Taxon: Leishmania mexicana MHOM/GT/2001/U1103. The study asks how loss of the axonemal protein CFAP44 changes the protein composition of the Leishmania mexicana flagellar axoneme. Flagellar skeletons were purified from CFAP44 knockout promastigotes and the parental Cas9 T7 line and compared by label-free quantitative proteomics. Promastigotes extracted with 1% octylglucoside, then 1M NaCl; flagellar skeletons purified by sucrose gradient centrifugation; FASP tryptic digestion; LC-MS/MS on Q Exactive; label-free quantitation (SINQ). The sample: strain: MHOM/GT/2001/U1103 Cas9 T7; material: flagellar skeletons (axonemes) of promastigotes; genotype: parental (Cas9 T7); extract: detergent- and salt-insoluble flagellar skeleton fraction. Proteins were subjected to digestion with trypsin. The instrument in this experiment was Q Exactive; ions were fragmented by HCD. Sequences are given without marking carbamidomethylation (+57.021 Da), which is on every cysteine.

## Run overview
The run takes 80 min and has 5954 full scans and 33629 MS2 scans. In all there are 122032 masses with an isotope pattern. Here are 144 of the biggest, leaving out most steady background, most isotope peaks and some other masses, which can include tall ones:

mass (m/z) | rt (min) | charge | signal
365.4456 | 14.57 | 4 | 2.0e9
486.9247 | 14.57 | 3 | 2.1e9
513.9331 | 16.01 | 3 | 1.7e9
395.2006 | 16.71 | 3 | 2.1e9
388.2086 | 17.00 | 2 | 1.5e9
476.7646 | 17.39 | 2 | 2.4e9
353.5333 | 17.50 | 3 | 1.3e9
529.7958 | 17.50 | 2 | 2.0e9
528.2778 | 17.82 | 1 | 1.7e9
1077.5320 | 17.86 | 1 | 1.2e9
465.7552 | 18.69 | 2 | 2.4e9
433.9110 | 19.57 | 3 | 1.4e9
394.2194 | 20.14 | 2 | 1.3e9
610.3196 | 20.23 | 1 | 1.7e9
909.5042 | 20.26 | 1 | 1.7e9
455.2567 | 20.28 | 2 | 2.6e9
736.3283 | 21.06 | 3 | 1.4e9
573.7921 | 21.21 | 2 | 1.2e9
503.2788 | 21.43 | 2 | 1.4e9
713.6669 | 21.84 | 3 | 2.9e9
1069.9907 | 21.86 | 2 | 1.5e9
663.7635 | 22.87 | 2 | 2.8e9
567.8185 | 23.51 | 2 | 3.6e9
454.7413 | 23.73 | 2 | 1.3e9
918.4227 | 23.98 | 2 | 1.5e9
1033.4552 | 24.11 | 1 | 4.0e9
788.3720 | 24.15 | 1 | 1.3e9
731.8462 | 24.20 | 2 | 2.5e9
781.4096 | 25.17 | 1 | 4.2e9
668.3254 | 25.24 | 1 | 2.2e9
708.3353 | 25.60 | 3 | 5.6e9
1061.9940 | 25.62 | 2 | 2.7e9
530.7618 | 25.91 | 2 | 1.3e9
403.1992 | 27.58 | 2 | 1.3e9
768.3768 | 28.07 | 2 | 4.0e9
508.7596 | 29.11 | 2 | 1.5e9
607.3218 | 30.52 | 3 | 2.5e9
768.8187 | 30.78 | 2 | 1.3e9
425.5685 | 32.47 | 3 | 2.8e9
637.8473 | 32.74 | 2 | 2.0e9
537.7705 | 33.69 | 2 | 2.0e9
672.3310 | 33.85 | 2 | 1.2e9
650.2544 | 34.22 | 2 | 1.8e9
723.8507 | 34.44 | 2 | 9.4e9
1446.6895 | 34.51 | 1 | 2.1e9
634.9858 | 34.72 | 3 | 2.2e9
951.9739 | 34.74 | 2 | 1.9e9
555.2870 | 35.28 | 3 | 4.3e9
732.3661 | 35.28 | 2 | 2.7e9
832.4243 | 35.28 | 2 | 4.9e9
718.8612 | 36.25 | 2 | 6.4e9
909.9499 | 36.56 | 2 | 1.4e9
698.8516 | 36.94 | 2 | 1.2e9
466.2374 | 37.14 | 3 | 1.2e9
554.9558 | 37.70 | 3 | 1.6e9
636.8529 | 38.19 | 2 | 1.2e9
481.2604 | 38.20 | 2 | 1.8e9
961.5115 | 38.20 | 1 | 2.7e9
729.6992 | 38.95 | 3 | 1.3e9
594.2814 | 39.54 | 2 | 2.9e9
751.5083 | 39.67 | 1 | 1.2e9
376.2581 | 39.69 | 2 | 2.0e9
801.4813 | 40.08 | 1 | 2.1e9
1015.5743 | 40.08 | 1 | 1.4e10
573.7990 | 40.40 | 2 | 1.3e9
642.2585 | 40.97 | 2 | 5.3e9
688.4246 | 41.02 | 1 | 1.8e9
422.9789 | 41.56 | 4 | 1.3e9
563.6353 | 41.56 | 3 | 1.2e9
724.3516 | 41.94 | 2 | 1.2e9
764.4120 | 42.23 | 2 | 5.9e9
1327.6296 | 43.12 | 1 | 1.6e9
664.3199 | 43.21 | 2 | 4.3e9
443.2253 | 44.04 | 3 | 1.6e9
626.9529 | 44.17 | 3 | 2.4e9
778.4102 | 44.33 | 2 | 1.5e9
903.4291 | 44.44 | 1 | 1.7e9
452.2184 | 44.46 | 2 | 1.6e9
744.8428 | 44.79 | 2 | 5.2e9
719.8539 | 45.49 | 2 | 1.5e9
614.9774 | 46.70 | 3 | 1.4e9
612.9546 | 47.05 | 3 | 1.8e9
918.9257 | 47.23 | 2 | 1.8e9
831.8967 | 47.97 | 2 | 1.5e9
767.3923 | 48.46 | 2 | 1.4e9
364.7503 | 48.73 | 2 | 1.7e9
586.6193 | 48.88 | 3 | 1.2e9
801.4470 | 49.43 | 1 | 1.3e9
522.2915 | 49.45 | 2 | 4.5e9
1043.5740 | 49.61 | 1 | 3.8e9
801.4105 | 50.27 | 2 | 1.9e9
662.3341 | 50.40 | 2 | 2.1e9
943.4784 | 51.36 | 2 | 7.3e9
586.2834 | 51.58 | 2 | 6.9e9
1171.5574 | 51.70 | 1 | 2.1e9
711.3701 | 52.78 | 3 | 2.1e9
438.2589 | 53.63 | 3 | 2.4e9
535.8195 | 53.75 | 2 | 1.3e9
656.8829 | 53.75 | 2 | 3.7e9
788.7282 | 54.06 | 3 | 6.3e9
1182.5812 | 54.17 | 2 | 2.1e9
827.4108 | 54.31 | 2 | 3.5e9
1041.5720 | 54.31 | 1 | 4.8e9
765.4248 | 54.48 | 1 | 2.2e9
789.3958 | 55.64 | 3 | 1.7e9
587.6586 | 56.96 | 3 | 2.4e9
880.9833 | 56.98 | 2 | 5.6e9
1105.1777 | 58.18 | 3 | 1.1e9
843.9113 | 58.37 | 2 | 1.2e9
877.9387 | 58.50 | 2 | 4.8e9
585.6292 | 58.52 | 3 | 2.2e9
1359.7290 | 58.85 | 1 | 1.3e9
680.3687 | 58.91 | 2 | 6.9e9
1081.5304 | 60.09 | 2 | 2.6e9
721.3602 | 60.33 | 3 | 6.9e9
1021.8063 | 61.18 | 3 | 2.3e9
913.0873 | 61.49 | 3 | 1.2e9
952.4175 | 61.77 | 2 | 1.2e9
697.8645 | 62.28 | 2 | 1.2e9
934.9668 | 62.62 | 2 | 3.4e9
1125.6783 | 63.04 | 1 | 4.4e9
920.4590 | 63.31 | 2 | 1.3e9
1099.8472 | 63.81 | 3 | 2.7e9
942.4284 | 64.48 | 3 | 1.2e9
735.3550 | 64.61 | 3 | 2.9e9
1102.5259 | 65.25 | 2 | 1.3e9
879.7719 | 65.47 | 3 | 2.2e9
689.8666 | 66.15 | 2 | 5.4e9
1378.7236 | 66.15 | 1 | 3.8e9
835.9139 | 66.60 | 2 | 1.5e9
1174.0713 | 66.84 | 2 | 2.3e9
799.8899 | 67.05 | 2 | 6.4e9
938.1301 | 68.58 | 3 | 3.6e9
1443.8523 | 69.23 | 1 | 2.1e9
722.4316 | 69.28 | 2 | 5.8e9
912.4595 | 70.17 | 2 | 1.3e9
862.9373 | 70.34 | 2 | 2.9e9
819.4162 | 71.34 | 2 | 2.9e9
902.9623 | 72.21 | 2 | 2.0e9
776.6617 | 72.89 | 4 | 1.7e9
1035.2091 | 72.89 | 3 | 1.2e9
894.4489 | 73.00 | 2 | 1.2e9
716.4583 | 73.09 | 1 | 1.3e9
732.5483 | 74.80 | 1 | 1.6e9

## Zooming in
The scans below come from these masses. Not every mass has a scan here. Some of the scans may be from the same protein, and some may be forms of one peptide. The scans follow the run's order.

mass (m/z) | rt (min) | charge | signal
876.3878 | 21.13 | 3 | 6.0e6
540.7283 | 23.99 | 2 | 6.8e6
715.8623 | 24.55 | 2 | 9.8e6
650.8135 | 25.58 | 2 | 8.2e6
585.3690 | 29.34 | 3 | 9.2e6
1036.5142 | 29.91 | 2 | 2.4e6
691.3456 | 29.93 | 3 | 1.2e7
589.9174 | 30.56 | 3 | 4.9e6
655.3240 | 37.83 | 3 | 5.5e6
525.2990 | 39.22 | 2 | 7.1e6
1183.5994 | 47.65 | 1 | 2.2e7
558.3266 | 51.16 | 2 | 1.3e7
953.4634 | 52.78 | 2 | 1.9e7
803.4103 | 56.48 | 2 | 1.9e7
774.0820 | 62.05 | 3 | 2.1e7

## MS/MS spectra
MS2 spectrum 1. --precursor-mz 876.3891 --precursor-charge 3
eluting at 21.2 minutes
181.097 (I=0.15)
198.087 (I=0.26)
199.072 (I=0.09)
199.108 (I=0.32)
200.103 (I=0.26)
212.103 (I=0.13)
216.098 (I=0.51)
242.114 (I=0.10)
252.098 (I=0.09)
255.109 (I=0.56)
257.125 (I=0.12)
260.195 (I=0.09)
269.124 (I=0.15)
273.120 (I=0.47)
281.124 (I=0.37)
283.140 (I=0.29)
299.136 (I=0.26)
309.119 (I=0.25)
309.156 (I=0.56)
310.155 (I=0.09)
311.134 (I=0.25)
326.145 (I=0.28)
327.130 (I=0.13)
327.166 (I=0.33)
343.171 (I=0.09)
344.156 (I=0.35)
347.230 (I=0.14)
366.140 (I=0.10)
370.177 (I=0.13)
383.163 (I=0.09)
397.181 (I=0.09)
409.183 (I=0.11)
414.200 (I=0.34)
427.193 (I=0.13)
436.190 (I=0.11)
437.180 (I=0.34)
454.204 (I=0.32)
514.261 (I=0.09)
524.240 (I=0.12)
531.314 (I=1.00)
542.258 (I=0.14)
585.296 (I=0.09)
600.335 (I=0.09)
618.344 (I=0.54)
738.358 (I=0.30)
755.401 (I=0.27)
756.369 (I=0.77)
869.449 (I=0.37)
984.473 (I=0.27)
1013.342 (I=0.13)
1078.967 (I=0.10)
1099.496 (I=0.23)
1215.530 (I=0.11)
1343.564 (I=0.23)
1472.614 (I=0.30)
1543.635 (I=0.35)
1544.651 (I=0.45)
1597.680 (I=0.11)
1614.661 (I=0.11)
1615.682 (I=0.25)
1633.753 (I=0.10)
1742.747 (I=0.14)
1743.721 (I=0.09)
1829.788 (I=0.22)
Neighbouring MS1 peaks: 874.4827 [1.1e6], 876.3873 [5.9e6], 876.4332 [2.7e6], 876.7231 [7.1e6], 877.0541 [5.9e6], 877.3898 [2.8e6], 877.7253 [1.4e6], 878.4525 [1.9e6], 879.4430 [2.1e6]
Peak assignments: {"181.10": "internal PT-H2O", "198.09": "internal SQ-H2O", "199.11": "internal PT", "200.10": "internal QA", "216.10": "internal SQ", "255.11": "b3-H2O", "257.13": "internal QAG", "260.20": "y2", "273.12": "b3", "309.16": "internal PTQ-H2O", "326.15": "b4-H2O", "327.13": "b4-NH3", "327.17": "internal PTQ", "344.16": "b4", "347.23": "y3", "383.16": "b5-H2O", "409.18": "internal HSPS", "414.20": "internal PTQS", "436.19": "internal NHSP", "454.20": "b6-H2O", "531.31": "y5", "542.26": "internal PTQSGA", "600.34": "y6-H2O", "618.34": "y6", "755.40": "y7", "869.45": "y8", "984.47": "y9", "1099.50": "y10", "1343.56": "y12", "1472.61": "y13", "1543.64": "y14", "1544.65": "y14 M+1", "1597.68": "y15-NH3", "1614.66": "y15", "1742.75": "y17", "1829.79": "y18"}
Matches:
#1 GSQAGAPTQSGAAAEEDDDNHSPSSLK (prob. 0.99)
Source protein: RCC1-like domain-containing protein (LMXM_36_4060, E9ATI9)

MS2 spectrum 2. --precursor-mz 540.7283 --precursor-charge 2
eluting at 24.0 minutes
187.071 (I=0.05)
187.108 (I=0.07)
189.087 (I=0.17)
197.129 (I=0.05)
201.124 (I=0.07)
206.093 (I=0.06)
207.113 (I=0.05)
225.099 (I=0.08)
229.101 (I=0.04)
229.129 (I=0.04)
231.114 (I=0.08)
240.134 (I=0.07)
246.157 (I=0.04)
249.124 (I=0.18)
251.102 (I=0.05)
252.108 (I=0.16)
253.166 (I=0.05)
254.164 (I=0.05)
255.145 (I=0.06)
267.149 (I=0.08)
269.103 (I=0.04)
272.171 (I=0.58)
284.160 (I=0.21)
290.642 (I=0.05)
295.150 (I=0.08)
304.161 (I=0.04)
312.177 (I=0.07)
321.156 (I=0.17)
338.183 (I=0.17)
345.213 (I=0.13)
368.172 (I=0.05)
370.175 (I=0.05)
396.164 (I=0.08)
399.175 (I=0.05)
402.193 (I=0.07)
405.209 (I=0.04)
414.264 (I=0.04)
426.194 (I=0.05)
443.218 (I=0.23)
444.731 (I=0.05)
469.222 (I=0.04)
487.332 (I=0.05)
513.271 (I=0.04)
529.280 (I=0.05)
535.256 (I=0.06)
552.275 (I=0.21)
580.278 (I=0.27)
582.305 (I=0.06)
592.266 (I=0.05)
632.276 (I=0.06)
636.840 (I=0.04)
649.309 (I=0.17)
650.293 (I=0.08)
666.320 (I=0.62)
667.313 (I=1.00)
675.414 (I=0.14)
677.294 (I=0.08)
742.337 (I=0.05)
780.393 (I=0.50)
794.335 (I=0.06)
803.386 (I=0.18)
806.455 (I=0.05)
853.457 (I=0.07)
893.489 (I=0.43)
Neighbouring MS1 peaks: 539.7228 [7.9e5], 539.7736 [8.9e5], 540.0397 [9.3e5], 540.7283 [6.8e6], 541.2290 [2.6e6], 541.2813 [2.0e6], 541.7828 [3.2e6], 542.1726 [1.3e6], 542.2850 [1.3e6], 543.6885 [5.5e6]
Peak assignments: none made
Matches: no confident match

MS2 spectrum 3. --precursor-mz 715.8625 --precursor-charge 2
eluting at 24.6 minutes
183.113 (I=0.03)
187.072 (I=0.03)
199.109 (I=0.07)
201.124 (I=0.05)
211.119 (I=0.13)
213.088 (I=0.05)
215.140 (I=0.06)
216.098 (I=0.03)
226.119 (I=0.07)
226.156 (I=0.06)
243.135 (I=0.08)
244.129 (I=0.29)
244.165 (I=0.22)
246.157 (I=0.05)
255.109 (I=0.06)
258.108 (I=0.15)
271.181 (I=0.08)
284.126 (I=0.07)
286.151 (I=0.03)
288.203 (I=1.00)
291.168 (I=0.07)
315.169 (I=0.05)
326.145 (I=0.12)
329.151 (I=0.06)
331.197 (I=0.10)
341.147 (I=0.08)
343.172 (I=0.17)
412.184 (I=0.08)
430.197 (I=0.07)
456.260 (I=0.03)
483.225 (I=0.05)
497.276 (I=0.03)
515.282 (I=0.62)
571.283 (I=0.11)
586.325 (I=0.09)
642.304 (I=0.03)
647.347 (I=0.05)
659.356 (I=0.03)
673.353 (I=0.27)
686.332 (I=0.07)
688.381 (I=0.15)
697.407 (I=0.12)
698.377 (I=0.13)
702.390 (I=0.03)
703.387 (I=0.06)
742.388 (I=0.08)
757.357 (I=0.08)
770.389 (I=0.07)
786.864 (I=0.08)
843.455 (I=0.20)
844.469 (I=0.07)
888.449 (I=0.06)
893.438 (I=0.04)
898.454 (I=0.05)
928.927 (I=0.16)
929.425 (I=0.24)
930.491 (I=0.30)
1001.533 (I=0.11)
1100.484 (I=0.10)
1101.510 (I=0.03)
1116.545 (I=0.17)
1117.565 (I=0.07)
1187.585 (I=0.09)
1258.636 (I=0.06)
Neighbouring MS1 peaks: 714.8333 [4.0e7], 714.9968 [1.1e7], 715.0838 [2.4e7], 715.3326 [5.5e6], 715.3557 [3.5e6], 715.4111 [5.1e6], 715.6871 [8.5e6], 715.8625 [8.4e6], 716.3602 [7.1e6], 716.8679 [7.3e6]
Peak assignments: {"216.10": "internal ASG", "226.12": "b3-H2O", "226.16": "y2-H2O", "244.13": "b3", "244.17": "y2", "258.11": "internal AAD", "315.17": "b4", "331.20": "y3", "412.18": "b5-H2O", "430.20": "b5", "483.23": "b6-H2O", "497.28": "y5-H2O", "515.28": "y5", "586.33": "y6", "673.35": "y7", "843.46": "y9", "930.49": "y10", "1001.53": "y11", "1116.55": "y12", "1187.59": "y13", "1258.64": "y14"}
Matches:
#1 TAAADASGISAPSSPK (prob. 0.99)
Source protein: Chorein N-terminal domain-containing protein (LMXM_16_0780, E9AQN7)

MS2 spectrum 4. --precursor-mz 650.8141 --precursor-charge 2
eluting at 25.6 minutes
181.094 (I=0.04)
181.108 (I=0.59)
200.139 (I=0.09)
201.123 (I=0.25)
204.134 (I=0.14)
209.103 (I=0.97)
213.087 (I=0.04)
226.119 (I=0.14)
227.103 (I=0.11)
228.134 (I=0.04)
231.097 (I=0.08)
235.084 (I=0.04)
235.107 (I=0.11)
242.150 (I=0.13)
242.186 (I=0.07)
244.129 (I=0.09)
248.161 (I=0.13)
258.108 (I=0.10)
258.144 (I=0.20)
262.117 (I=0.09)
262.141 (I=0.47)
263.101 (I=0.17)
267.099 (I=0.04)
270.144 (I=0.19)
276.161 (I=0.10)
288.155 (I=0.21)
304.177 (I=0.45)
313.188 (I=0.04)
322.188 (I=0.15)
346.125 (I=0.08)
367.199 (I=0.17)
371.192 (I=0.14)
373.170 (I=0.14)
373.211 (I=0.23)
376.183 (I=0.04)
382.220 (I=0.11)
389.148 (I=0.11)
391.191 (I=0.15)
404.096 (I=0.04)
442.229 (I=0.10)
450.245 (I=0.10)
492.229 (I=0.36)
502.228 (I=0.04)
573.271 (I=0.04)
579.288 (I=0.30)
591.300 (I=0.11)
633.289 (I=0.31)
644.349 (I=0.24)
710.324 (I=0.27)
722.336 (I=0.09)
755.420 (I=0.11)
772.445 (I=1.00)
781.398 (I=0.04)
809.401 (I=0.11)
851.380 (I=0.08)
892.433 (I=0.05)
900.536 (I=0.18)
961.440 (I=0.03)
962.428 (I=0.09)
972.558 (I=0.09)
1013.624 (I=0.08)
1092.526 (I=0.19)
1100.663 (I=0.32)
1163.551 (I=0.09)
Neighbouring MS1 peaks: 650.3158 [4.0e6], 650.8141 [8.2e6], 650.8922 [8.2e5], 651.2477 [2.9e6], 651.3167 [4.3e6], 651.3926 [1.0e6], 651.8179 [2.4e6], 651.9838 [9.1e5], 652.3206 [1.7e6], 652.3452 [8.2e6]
Peak assignments: {"181.11": "a2", "201.12": "internal VT", "209.10": "b2", "213.09": "internal TE-H2O", "231.10": "internal TE", "242.15": "internal LQ", "244.13": "y2-H2O", "258.11": "internal QE", "262.14": "y2", "304.18": "b3-H2O", "313.19": "internal ALQ", "322.19": "b3", "346.13": "internal TED", "371.19": "internal LQE", "373.17": "y3-H2O", "389.15": "internal QEM", "442.23": "internal ALQE", "450.25": "b4", "492.23": "y4", "573.27": "y10-H2O++", "579.29": "b5", "591.30": "y5", "710.32": "b6", "722.34": "y6", "781.40": "a7", "809.40": "b7", "851.38": "y7", "892.43": "b8-H2O", "961.44": "y8-H2O", "962.43": "y8-NH3", "1092.53": "y9", "1163.55": "y10"}
Matches:
#1 HALQEMVTEDK (prob. 0.99)
Source protein: Chorein N-terminal domain-containing protein (LMXM_16_0780, E9AQN7)

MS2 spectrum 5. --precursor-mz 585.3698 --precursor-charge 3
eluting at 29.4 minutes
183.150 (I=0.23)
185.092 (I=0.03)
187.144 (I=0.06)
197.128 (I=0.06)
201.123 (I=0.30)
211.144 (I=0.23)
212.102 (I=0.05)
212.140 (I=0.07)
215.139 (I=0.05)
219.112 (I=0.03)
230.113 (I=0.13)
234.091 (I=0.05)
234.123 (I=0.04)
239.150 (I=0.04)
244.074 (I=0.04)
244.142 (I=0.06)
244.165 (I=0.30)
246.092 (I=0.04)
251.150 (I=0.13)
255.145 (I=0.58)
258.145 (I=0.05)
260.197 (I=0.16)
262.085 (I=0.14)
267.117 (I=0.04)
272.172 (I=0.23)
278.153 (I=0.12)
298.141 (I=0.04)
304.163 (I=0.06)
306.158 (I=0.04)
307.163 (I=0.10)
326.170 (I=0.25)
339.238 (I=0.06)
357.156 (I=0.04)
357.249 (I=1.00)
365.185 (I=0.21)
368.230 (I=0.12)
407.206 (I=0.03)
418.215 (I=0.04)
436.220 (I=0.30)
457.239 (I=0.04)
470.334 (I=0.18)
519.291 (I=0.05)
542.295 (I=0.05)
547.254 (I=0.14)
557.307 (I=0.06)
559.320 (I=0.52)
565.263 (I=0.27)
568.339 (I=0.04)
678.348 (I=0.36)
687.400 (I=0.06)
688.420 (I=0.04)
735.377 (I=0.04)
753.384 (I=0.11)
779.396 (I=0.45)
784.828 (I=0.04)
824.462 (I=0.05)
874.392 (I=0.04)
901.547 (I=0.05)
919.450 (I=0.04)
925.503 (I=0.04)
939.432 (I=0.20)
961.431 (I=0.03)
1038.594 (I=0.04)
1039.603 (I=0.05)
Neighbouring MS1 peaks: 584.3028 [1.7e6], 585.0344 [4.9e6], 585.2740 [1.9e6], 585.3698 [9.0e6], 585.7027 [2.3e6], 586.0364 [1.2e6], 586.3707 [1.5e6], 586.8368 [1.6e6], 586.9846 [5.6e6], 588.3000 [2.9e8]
Peak assignments: none made
Matches: none found
Several fragments fit a peptide of similar m/z: GATCTLEASMK/2 at m/z 584.77, with b3 230.11, y2 278.15, y3 365.19, y4 436.22, y5 565.26, y6 678.35, y7 779.40, y8 939.43

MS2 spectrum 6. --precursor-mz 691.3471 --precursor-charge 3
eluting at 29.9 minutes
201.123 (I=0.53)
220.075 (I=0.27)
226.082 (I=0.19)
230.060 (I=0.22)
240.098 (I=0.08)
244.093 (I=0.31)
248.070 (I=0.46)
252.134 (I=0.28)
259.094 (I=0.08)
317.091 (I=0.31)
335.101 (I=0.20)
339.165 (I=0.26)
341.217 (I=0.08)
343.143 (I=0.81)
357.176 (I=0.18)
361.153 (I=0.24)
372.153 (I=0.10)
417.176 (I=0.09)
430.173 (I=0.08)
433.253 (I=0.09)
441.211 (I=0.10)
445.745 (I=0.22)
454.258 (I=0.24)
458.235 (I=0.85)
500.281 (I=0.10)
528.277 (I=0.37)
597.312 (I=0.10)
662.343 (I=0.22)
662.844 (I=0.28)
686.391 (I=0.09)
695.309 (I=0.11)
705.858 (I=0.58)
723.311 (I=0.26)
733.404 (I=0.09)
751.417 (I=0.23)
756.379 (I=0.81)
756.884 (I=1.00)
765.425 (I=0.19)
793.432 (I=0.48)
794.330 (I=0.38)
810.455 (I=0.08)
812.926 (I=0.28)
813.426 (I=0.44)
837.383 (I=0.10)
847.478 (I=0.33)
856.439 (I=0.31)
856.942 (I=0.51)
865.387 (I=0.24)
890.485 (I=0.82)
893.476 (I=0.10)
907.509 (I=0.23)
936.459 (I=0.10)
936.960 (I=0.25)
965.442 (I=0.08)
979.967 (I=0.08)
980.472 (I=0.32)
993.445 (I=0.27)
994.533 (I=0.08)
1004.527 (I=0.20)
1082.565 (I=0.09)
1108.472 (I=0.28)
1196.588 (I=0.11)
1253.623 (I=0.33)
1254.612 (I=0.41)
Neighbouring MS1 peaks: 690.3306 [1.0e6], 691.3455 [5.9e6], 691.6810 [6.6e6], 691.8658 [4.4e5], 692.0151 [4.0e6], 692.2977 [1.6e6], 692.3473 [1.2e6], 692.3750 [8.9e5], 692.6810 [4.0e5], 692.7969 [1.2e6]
Peak assignments: {"201.12": "b2", "220.08": "internal SC-CO", "230.06": "internal SC-H2O", "248.07": "internal SC", "317.09": "internal SCS-H2O", "335.10": "internal SCS", "343.14": "b3-H2O", "361.15": "b3", "417.18": "internal TSNN", "430.17": "b4-H2O", "441.21": "y4-NH3", "445.75": "y8-NH3++", "454.26": "y8++", "458.24": "y4", "597.31": "y5-NH3", "662.34": "y12++", "662.84": "y12++ M+1", "705.86": "y13++", "756.38": "y14++", "756.88": "y14++ M+1", "793.43": "y7-NH3", "810.46": "y7", "812.93": "y15++", "813.43": "y15++ M+1", "890.49": "y8-NH3", "907.51": "y8", "936.46": "y17++", "979.97": "y18++", "1004.53": "y9-NH3"}
Matches:
#1 LSCSLTSTSNNPPVRPGER (prob. 0.99)
Source protein: Chorein N-terminal domain-containing protein (LMXM_16_0780, E9AQN7)

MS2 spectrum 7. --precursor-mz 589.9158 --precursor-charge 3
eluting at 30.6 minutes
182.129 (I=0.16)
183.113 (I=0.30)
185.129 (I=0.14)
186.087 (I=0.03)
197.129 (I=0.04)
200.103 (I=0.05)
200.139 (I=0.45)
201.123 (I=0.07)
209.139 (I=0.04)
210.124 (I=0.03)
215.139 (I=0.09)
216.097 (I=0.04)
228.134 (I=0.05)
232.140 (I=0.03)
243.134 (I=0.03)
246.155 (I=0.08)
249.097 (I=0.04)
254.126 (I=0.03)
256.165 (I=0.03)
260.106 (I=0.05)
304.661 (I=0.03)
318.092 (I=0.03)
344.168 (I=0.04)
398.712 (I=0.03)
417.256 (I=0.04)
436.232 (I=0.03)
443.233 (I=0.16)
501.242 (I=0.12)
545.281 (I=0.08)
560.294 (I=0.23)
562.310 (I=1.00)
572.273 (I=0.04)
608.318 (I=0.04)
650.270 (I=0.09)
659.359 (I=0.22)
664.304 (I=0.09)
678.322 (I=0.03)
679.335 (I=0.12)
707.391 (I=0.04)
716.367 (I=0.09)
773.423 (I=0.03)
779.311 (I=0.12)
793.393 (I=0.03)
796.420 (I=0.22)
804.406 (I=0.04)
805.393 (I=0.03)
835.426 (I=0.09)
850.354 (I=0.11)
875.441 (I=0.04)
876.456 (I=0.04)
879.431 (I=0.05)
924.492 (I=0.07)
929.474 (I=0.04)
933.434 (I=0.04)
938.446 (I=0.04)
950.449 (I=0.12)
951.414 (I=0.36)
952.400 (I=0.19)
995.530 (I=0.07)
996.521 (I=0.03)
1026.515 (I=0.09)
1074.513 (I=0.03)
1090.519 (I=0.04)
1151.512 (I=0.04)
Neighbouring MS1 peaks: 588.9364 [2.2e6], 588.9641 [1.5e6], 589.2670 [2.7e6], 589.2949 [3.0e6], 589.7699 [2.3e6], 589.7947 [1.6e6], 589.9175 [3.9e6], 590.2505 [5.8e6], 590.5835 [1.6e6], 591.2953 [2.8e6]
Peak assignments: none made
Matches: unassigned

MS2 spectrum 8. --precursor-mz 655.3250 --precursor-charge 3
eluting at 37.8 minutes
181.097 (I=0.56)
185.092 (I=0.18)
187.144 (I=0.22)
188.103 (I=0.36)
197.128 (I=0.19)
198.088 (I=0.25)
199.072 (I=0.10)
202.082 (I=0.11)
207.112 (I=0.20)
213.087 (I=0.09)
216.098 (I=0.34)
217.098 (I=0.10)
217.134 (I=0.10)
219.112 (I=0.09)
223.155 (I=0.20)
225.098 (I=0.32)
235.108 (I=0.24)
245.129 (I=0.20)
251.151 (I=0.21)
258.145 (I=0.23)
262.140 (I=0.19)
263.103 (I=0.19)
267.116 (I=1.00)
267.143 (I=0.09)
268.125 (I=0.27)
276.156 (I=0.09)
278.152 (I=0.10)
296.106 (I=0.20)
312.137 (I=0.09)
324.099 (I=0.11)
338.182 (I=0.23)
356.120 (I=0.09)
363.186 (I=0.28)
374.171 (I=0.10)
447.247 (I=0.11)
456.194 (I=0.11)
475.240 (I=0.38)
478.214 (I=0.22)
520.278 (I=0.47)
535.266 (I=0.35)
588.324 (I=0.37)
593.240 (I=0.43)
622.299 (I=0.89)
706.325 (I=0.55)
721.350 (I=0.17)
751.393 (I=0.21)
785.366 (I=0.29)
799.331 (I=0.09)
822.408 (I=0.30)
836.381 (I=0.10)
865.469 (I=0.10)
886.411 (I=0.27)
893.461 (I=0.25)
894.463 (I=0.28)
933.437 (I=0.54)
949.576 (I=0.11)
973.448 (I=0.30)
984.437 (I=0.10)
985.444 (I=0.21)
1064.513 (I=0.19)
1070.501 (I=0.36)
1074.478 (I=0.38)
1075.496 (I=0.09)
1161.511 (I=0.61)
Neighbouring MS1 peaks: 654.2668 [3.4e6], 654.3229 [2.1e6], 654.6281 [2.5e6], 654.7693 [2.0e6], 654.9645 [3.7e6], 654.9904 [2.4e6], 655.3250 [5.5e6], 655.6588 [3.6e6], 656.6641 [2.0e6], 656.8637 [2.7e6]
Peak assignments: {"225.10": "b2", "338.18": "b3", "447.25": "a4", "475.24": "b4", "478.21": "y9-H2O++", "535.27": "y5", "588.32": "b5", "622.30": "y6", "751.39": "b6", "785.37": "y7", "865.47": "a8", "886.41": "y8", "893.46": "b8", "894.46": "b8 M+1", "973.45": "y9", "1070.50": "y10"}
Matches:
#1 SHLHLYAAPSTYSGMTAR via the M+1 peak (prob. 0.99)
Source protein: Chorein N-terminal domain-containing protein (LMXM_16_0780, E9AQN7)

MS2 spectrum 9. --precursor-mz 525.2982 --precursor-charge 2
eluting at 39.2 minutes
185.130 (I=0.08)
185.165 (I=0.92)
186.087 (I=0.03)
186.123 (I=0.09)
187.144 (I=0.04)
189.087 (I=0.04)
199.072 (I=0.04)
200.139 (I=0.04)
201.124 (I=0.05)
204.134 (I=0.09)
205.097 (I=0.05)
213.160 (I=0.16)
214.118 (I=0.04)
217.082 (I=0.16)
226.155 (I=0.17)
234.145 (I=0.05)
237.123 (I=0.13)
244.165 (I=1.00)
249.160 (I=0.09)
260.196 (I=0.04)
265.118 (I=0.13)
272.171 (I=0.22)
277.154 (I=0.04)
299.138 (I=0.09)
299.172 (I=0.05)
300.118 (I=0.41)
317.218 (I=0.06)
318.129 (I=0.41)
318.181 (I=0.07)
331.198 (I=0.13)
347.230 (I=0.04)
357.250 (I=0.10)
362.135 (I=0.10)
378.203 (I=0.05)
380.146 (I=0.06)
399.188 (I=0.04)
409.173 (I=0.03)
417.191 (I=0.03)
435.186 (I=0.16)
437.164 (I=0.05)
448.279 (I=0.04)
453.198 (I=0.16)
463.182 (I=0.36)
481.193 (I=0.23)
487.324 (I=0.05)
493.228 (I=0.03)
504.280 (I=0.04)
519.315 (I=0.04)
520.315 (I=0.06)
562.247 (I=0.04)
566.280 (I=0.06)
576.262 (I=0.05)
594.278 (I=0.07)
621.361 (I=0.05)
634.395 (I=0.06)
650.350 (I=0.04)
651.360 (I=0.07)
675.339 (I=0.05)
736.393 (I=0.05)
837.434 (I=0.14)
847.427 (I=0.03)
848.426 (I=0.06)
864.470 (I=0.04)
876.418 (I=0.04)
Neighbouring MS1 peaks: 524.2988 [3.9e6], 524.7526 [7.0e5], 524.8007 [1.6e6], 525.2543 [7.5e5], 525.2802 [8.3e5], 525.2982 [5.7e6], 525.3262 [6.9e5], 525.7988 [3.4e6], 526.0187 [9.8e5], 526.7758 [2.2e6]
Peak assignments: {"185.17": "a2", "213.16": "b2", "226.16": "y2-H2O", "244.17": "y2", "300.12": "internal TDT-H2O", "318.13": "internal TDT", "357.25": "y3", "362.14": "internal DTY-H2O", "378.20": "internal TYI", "380.15": "internal DTY", "481.19": "internal TDTY", "493.23": "internal DTYI", "520.32": "y4", "621.36": "y5", "675.34": "b6-H2O", "736.39": "y6", "837.43": "y7"}
Matches:
#1 LVTDTYIPK (prob. 0.99)
Source protein: Chorein N-terminal domain-containing protein (LMXM_16_0780, E9AQN7)

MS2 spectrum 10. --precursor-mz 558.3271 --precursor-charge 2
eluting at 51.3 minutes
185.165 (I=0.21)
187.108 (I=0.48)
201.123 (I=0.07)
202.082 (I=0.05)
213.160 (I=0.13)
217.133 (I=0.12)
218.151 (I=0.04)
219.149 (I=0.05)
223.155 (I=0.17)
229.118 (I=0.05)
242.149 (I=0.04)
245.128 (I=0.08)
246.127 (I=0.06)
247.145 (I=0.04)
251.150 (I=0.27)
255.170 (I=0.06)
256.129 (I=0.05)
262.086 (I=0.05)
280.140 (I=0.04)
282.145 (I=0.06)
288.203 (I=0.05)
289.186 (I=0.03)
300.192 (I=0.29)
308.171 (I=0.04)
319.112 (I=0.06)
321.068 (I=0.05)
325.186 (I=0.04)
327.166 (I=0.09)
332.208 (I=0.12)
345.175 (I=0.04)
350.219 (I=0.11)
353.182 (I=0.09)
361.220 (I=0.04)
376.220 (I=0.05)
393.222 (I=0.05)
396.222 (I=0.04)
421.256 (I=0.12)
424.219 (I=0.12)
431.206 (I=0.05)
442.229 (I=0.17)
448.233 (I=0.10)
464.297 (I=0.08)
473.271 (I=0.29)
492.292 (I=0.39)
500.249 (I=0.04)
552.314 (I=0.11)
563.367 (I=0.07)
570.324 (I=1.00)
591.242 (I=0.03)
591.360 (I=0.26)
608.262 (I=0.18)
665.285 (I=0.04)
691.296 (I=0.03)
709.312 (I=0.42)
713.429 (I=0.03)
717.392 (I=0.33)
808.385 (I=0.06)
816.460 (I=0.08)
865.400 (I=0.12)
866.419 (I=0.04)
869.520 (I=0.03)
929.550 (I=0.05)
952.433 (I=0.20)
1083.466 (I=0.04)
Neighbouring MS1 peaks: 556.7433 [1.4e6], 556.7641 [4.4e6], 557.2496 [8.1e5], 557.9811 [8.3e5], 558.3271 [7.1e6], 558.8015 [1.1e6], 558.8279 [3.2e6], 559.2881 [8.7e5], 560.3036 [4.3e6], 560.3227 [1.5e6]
Peak assignments: none made
Matches: not identified

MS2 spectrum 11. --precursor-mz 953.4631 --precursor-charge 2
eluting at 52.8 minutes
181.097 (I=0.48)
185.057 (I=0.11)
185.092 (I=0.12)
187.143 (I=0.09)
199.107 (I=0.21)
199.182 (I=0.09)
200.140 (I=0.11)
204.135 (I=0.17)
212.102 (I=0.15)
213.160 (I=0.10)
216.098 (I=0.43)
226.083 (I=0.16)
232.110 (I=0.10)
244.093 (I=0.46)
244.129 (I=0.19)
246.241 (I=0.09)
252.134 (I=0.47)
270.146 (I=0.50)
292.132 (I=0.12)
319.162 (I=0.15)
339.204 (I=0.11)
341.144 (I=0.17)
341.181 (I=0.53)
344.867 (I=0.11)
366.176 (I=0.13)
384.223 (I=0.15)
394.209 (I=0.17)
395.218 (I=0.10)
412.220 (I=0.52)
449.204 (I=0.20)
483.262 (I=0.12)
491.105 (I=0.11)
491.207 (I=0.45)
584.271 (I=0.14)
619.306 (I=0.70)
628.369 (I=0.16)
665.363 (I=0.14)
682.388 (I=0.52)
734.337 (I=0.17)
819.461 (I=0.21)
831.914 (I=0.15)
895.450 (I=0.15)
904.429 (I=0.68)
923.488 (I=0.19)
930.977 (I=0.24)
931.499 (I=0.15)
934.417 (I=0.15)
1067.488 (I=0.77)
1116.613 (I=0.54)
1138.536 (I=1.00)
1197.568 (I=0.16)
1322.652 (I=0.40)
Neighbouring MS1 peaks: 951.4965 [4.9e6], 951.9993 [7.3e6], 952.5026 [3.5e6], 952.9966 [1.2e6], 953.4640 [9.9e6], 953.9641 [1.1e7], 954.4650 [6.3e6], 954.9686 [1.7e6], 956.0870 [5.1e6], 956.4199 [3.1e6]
Peak assignments: none made
Matches: no confident match

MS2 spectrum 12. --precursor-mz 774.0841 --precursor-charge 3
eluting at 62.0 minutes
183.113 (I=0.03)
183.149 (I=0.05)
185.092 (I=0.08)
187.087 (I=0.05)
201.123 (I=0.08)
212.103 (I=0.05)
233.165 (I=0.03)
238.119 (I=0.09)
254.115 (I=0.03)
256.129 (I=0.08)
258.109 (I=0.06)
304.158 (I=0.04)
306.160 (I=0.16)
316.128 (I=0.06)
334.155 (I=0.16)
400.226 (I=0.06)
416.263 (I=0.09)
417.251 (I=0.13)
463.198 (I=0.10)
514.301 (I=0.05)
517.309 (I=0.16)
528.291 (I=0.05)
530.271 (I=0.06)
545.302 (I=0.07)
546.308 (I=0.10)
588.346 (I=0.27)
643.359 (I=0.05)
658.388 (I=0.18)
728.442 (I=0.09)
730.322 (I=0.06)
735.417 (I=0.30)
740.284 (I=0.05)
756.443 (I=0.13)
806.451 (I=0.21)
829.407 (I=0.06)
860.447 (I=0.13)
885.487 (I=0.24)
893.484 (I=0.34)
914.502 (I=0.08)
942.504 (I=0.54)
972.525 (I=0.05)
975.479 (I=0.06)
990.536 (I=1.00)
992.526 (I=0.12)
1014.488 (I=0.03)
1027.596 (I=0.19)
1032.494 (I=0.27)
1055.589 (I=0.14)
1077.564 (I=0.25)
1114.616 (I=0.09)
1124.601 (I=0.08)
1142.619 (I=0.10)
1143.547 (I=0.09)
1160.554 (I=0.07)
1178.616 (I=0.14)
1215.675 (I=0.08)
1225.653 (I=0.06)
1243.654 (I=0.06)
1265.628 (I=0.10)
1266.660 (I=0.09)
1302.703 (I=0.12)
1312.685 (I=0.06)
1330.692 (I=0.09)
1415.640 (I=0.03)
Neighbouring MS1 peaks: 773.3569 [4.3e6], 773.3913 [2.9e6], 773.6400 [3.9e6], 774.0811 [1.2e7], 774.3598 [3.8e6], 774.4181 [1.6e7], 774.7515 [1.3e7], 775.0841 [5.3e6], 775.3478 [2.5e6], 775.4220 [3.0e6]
Peak assignments: {"183.11": "internal LS-H2O", "185.09": "internal SP", "201.12": "internal LS", "233.17": "a2", "238.12": "internal PSA-H2O", "256.13": "internal PSA", "400.23": "b3-NH3", "416.26": "y4", "517.31": "y5", "528.29": "b9++", "530.27": "internal FREP", "546.31": "b4", "588.35": "y6", "643.36": "b5", "728.44": "a6", "735.42": "y7", "756.44": "b6", "806.45": "y8", "885.49": "b7", "893.48": "y9", "942.50": "b8", "972.53": "y10-H2O", "990.54": "y10", "1027.60": "a9", "1055.59": "b9", "1077.56": "y11", "1124.60": "b10-H2O", "1142.62": "b10", "1178.62": "y12", "1215.68": "a11", "1225.65": "b11-H2O", "1243.65": "b11", "1265.63": "y13", "1302.70": "a12", "1312.69": "b12-H2O", "1330.69": "b12"}
Matches:
#1 LFREPIEGLSTSPSAFATGLAR (prob. 0.99)
Source protein: Chorein N-terminal domain-containing protein (LMXM_16_0780, E9AQN7)

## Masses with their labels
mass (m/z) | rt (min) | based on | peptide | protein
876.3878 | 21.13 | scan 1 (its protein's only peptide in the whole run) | GSQAGAPTQSGAAAEEDDDNHSPSSLK | RCC1-like domain-containing protein (E9ATI9) (rests on one peptide)
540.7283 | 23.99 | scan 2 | no label | -
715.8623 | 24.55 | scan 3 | TAAADASGISAPSSPK | Chorein N-terminal domain-containing protein (E9AQN7)
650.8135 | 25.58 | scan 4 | HALQEMVTEDK | Chorein N-terminal domain-containing protein (E9AQN7)
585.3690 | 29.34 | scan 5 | no label | -
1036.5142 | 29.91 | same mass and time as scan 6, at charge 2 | LSCSLTSTSNNPPVRPGER | Chorein N-terminal domain-containing protein (E9AQN7)
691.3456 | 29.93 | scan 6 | LSCSLTSTSNNPPVRPGER | Chorein N-terminal domain-containing protein (E9AQN7)
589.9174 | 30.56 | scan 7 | no label | -
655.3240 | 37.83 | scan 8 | SHLHLYAAPSTYSGMTAR via the M+1 peak | Chorein N-terminal domain-containing protein (E9AQN7)
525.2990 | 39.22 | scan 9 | LVTDTYIPK | Chorein N-terminal domain-containing protein (E9AQN7)
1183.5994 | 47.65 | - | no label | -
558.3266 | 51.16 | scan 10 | no label | -
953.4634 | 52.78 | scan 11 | no label | -
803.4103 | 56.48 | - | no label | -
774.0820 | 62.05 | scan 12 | LFREPIEGLSTSPSAFATGLAR | Chorein N-terminal domain-containing protein (E9AQN7)

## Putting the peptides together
- Scans 3, 4, 6, 8, 9 and 12: 6 peptides of Chorein N-terminal domain-containing protein (LMXM_16_0780, E9AQN7). These scans cover residues 4002-4020, 4190-4205, 4406-4423, 4465-4475, 5012-5033 and 5137-5145 of its 5658 residues.